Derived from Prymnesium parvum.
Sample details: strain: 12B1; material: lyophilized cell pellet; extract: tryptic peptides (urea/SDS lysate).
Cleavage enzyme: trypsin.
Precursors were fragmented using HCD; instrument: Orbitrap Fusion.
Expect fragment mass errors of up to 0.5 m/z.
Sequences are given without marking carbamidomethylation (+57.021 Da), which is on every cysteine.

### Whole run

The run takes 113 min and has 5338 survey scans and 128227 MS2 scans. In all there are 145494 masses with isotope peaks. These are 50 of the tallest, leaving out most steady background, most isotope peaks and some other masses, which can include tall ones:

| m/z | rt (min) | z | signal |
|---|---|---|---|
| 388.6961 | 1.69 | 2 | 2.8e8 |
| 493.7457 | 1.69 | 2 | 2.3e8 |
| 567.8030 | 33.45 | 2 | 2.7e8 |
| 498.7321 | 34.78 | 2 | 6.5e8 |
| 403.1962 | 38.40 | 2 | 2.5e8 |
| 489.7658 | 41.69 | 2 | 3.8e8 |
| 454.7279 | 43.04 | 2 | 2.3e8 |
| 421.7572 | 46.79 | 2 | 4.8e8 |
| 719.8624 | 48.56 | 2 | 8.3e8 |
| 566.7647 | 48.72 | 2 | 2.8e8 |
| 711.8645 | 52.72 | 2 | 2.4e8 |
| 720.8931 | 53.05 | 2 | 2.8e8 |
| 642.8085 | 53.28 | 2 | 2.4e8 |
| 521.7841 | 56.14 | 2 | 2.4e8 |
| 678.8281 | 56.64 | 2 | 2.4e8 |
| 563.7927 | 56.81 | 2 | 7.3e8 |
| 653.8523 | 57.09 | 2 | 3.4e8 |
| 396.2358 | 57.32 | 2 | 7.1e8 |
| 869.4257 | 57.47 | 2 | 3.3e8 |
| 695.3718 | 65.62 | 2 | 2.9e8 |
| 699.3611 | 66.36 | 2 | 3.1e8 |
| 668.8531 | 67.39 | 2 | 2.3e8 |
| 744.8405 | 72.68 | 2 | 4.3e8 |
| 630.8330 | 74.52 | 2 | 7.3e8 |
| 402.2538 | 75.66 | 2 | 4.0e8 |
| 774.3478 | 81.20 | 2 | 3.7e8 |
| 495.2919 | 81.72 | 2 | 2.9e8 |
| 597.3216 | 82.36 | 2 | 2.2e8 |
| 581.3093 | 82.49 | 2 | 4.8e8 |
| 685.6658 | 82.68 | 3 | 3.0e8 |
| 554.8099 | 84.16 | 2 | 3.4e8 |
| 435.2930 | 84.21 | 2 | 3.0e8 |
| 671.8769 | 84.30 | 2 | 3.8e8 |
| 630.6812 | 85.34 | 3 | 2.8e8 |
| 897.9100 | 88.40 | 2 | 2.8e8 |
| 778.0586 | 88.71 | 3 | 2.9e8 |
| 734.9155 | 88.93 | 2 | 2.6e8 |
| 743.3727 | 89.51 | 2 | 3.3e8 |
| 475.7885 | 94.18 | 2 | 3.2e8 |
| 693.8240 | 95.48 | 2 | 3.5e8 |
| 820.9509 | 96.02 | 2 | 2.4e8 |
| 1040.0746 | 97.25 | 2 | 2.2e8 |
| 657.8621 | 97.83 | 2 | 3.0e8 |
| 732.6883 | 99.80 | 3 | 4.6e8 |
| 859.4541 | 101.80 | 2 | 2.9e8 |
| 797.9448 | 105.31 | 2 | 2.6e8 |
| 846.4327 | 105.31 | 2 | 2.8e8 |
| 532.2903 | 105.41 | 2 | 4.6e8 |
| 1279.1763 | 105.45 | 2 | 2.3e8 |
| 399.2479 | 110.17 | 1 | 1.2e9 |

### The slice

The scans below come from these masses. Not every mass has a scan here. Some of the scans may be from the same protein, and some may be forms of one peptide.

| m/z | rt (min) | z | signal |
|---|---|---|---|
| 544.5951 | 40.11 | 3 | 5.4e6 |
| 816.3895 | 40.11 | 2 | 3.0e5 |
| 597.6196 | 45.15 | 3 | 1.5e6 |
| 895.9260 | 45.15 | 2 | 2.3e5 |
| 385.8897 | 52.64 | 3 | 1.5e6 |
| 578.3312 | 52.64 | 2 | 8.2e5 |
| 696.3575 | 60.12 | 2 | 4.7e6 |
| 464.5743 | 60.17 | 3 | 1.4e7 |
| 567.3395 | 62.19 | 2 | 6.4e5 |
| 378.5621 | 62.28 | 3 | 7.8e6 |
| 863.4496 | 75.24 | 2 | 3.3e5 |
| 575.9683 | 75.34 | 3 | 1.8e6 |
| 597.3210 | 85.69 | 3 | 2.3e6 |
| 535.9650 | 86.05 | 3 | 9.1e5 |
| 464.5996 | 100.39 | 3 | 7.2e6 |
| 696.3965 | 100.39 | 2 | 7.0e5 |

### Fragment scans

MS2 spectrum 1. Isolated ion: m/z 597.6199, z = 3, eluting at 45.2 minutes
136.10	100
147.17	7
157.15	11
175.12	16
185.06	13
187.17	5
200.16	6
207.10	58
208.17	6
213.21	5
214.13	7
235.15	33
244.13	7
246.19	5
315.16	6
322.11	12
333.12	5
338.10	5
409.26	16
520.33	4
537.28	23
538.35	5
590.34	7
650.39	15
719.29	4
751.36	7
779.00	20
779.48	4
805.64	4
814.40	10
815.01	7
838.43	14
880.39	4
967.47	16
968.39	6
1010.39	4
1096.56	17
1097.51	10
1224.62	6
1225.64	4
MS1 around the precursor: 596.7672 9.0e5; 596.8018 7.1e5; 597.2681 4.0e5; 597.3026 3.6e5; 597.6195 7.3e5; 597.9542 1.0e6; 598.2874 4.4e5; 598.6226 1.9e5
Annotation:
175.12,y1 +R
338.10,y2 +Y
409.26,y3 +A
537.28,y4 +Q
650.39,y5 +L
751.36,y6 +T
838.43,y7 +S
967.47,y8 +E
1096.56,y9 +E
1224.62,y10 +K
779.00,y14++
814.40,y15++ +A
235.15,b2 +YA
322.11,b3 +S
157.15,y1-H2O
520.33,y4-NH3
207.10,a2
136.10,immonium Y
538.35,y4 iso1
968.39,y8 iso1
1097.51,y9 iso1
1225.64,y10 iso1
Candidates:
#1 YASSSAKEESTLQAYR, probability 99%
From: Acetyl-CoA carboxylase (AB1Y20_014521, A0AB34IBJ9)

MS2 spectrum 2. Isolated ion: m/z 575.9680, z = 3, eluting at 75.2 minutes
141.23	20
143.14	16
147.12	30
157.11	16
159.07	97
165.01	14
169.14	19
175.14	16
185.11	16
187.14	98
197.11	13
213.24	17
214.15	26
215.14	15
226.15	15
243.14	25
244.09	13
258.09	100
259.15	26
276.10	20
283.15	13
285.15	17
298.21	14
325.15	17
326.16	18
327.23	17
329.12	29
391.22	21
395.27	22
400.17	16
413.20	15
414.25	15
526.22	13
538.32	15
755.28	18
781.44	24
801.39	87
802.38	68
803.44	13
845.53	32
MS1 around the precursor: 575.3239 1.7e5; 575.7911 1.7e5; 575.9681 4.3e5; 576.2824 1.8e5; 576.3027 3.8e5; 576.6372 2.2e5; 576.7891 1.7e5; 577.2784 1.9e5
Annotation:
147.12,y1 +K
276.10,y2 +E
391.22,y3 +D
801.39,y7
187.14,b2 +DA
258.09,b3 +A
329.12,b4 +A
400.17,b5 +A
781.44,b16-H2O++
159.07,a2
Candidates:
#1 DAAAALGNKLPAELDEK, probability 99%
From: Acetyl-CoA carboxylase (AB1Y20_014521, A0AB34IBJ9)

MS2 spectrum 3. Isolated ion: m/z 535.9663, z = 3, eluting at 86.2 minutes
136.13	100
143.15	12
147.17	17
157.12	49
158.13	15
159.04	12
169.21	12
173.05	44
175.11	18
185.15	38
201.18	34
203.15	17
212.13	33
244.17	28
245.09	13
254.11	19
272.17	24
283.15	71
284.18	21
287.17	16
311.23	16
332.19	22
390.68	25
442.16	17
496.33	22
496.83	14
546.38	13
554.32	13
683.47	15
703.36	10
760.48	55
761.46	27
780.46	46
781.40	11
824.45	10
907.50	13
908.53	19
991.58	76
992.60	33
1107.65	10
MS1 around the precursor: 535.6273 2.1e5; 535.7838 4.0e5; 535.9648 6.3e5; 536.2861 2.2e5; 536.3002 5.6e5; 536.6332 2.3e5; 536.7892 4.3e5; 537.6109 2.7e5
Annotation:
175.11,y1 +R
683.47,y5
780.46,y6 +P
390.68,y6++
991.58,y8 +PN
496.33,y8++
185.15,b2 +LA
244.17,a3
157.12,a2 or y1-H2O
254.11,b3-H2O or y2-H2O
272.17,y2 or b3
781.40,y6 iso1
992.60,y8 iso1
Candidates:
#1 LASLMVPNPPKWPR, probability 99%
From: Acetyl-CoA carboxylase (AB1Y20_014521, A0AB34IBJ9)

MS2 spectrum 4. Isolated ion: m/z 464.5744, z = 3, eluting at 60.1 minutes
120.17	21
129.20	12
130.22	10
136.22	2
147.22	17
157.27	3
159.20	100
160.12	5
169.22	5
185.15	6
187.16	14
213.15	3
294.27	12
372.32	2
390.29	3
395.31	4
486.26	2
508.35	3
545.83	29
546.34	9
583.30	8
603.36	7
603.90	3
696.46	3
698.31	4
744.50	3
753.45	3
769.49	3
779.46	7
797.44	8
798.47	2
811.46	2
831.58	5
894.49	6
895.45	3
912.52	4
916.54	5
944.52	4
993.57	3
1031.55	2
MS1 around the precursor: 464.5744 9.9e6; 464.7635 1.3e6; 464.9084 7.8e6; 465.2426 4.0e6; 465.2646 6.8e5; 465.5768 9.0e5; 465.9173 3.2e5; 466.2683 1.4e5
Annotation:
147.22,y1 +K
294.27,y2 +F
395.31,y3 +T
508.35,y4 +I
779.46,y6 +RD
390.29,y6++
894.49,y7 +D
993.57,y8 +V
545.83,y9++ +P
603.36,y10++ +D
187.16,b2 +SV
769.49,b7
129.20,y1-H2O
169.22,b2-H2O
159.20,a2
120.17,immonium F
895.45,y7 iso1
Candidates:
#1 SVDPVDRDITFK, probability 99%
From: Acetyl-CoA carboxylase (AB1Y20_014521, A0AB34IBJ9)

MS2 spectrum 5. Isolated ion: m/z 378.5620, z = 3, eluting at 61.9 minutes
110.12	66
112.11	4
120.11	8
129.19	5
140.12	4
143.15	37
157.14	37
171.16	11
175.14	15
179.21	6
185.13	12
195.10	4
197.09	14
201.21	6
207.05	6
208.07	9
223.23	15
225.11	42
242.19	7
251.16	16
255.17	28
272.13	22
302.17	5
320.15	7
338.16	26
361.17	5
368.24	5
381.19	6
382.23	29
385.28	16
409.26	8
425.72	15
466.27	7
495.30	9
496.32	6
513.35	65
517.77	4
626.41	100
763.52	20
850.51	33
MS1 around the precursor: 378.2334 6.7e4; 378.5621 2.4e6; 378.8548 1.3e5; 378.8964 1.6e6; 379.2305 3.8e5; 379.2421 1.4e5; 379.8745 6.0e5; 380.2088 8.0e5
Annotation:
175.14,y1 +R
272.13,y2 +P
385.28,y3 +L
513.35,y4 +Q
626.41,y5 +L
763.52,y6 +H
382.23,y6++
850.51,y7 +S
425.72,y7++
517.77,y9++ +AL
171.16,b2 +VA
157.14,y1-H2O
368.24,y3-NH3
495.30,y4-H2O
302.17,b6-H2O++
143.15,a2
110.12,immonium H
Candidates:
#1 VALSHLQLPR, probability 99%
From: Acetyl-CoA carboxylase (AB1Y20_014521, A0AB34IBJ9)

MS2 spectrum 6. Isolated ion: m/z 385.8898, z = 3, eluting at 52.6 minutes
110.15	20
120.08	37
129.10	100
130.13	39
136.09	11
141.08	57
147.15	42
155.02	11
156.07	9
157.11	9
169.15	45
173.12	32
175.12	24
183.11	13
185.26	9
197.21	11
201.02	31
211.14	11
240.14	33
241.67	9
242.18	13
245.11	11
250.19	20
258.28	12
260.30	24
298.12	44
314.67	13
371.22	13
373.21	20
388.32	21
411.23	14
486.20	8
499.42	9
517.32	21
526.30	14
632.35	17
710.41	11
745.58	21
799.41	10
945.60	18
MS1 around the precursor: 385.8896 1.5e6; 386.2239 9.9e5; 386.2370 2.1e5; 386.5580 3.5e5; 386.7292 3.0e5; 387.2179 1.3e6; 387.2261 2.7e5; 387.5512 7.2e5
Annotation:
147.15,y1 +K
260.30,y2 +L
388.32,y3 +K
517.32,y4 +E
632.35,y5 +D
745.58,y6 +L
373.21,y6++
945.60,y8 +AE
211.14,b2 +LP
411.23,b4 +AE
129.10,y1-H2O
242.18,y2-H2O
371.22,y3-NH3
499.42,y4-H2O
183.11,a2
Candidates:
#1 LPAELDEKLK, probability 99%
From: Acetyl-CoA carboxylase (AB1Y20_014521, A0AB34IBJ9)

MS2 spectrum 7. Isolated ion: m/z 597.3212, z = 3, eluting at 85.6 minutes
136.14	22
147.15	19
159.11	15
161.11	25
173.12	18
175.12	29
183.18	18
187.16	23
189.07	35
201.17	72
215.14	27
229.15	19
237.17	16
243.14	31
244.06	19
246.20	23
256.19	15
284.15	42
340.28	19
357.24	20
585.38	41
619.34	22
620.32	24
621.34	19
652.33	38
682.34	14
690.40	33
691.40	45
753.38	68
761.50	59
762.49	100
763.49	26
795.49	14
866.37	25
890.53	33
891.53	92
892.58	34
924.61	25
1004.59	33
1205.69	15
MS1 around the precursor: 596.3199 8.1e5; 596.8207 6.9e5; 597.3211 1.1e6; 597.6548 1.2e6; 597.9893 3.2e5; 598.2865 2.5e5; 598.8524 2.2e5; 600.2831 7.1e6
Annotation:
147.15,y1 +K
246.20,y2 +V
652.33,y5 +YQD
753.38,y6 +T
866.37,y7 +I
1205.69,y10 +PIE
229.15,b2 +DL
585.38,b5 +EKV
682.34,b6 +P
795.49,b7 +I
924.61,b8 +E
201.17,a2
136.14,immonium Y
Candidates:
#1 DLEKVPIEITYQDVK, probability 99%
From: Acetyl-CoA carboxylase (AB1Y20_014521, A0AB34IBJ9)

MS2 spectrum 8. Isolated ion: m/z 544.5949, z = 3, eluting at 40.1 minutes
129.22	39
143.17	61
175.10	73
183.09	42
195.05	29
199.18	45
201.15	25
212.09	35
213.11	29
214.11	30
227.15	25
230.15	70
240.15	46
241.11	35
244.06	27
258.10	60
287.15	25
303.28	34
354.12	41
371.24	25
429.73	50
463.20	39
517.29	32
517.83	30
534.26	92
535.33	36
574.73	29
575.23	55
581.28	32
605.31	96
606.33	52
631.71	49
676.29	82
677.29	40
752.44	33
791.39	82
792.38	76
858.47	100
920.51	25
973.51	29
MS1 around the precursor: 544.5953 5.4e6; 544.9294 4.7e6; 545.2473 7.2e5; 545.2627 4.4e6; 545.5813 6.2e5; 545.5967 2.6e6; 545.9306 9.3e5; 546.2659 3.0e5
Annotation:
175.10,y1 +R
303.28,y2 +K
463.20,y3 +C
534.26,y4 +A
605.31,y5 +A
676.29,y6 +A
791.39,y7 +D
517.29,y10++ +NGA
575.23,y11++ +D
631.71,y12++ +L
752.44,y14++ +EL
258.10,b2 +QE
371.24,b3 +L
354.12,b3-NH3
581.28,b5-H2O
230.15,a2
535.33,y4 iso1
677.29,y6 iso1
Candidates:
#1 QELLDNGADAAACKR, probability 99%
From: Acetyl-CoA carboxylase (AB1Y20_014521, A0AB34IBJ9)

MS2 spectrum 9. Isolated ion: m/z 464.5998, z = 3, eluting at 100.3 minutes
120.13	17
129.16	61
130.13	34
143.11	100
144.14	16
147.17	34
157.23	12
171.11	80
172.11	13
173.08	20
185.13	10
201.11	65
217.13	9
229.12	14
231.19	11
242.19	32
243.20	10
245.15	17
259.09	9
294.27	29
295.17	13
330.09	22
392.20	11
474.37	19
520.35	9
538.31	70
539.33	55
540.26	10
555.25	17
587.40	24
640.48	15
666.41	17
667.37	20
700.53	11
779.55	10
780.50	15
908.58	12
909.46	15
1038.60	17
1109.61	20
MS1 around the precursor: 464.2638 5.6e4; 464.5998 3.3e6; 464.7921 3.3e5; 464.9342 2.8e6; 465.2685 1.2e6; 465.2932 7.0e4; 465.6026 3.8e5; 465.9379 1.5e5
Annotation:
147.17,y1 +K
294.27,y2 +F
538.31,y4 +PF
666.41,y5 +K
779.55,y6 +L
908.58,y7 +E
555.25,y9++ +AE
171.11,b2 +IG
129.16,y1-H2O
520.35,y4-H2O
143.11,a2
120.13,immonium F
Candidates:
#1 IGLAEELKPFFK, probability 99%
From: Acetyl-CoA carboxylase (AB1Y20_014521, A0AB34IBJ9)

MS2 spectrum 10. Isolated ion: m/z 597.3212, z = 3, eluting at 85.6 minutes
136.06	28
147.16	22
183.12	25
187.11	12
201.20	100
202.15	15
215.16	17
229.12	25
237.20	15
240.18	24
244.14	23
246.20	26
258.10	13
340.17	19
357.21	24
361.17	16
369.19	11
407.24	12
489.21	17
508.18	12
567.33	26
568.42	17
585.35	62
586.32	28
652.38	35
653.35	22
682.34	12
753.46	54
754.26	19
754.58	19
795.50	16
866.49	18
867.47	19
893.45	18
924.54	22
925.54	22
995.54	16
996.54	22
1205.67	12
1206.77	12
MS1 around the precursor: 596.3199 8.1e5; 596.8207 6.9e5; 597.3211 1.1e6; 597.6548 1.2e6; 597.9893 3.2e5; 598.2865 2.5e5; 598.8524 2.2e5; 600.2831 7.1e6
The same precursor as scan 7 and at about the same time. The peaks in common include scan 7's b7, b8, y1, y2, y5, y6, y7 and y10.
Annotation:
147.16,y1 +K
246.20,y2 +V
361.17,y3 +D
489.21,y4 +Q
652.38,y5 +Y
753.46,y6 +T
866.49,y7 +I
995.54,y8 +E
1205.67,y10 +PI
229.12,b2 +DL
585.35,b5 +EKV
682.34,b6 +P
795.50,b7 +I
924.54,b8 +E
340.17,b3-H2O
567.33,b5-H2O
201.20,a2
136.06,immonium Y
586.32,b5 iso1
754.26,y6 iso1
Candidates:
#1 DLEKVPIEITYQDVK, probability 99%
From: Acetyl-CoA carboxylase (AB1Y20_014521, A0AB34IBJ9)

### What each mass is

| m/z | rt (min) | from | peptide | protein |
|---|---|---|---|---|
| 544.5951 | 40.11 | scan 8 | QELLDNGADAAACKR | Acetyl-CoA carboxylase (A0AB34IBJ9) |
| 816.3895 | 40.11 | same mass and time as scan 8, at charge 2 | QELLDNGADAAACKR | Acetyl-CoA carboxylase (A0AB34IBJ9) |
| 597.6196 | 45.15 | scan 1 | YASSSAKEESTLQAYR | Acetyl-CoA carboxylase (A0AB34IBJ9) |
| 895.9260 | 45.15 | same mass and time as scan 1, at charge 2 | YASSSAKEESTLQAYR | Acetyl-CoA carboxylase (A0AB34IBJ9) |
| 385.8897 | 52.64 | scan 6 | LPAELDEKLK | Acetyl-CoA carboxylase (A0AB34IBJ9) |
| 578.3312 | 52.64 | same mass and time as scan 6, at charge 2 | LPAELDEKLK | Acetyl-CoA carboxylase (A0AB34IBJ9) |
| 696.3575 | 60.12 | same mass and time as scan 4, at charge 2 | SVDPVDRDITFK | Acetyl-CoA carboxylase (A0AB34IBJ9) |
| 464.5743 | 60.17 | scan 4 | SVDPVDRDITFK | Acetyl-CoA carboxylase (A0AB34IBJ9) |
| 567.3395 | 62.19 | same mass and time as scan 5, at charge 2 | VALSHLQLPR | Acetyl-CoA carboxylase (A0AB34IBJ9) |
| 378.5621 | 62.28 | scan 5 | VALSHLQLPR | Acetyl-CoA carboxylase (A0AB34IBJ9) |
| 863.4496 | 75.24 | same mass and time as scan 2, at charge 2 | DAAAALGNKLPAELDEK | Acetyl-CoA carboxylase (A0AB34IBJ9) |
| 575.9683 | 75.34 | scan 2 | DAAAALGNKLPAELDEK | Acetyl-CoA carboxylase (A0AB34IBJ9) |
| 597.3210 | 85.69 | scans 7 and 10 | DLEKVPIEITYQDVK | Acetyl-CoA carboxylase (A0AB34IBJ9) |
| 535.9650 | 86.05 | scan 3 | LASLMVPNPPKWPR | Acetyl-CoA carboxylase (A0AB34IBJ9) |
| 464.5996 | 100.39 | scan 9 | IGLAEELKPFFK | Acetyl-CoA carboxylase (A0AB34IBJ9) |
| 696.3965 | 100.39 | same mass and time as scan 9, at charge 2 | IGLAEELKPFFK | Acetyl-CoA carboxylase (A0AB34IBJ9) |

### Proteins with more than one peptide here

- Scans 1, 2, 3, 4, 5, 6, 7, 8, 9 and 10: 9 peptides of Acetyl-CoA carboxylase (AB1Y20_014521, A0AB34IBJ9). These scans cover residues 634-648, 806-821, 861-879, 991-1000, 1073-1087, 1229-1242, 1599-1610 and 1789-1800 of its 2184 residues.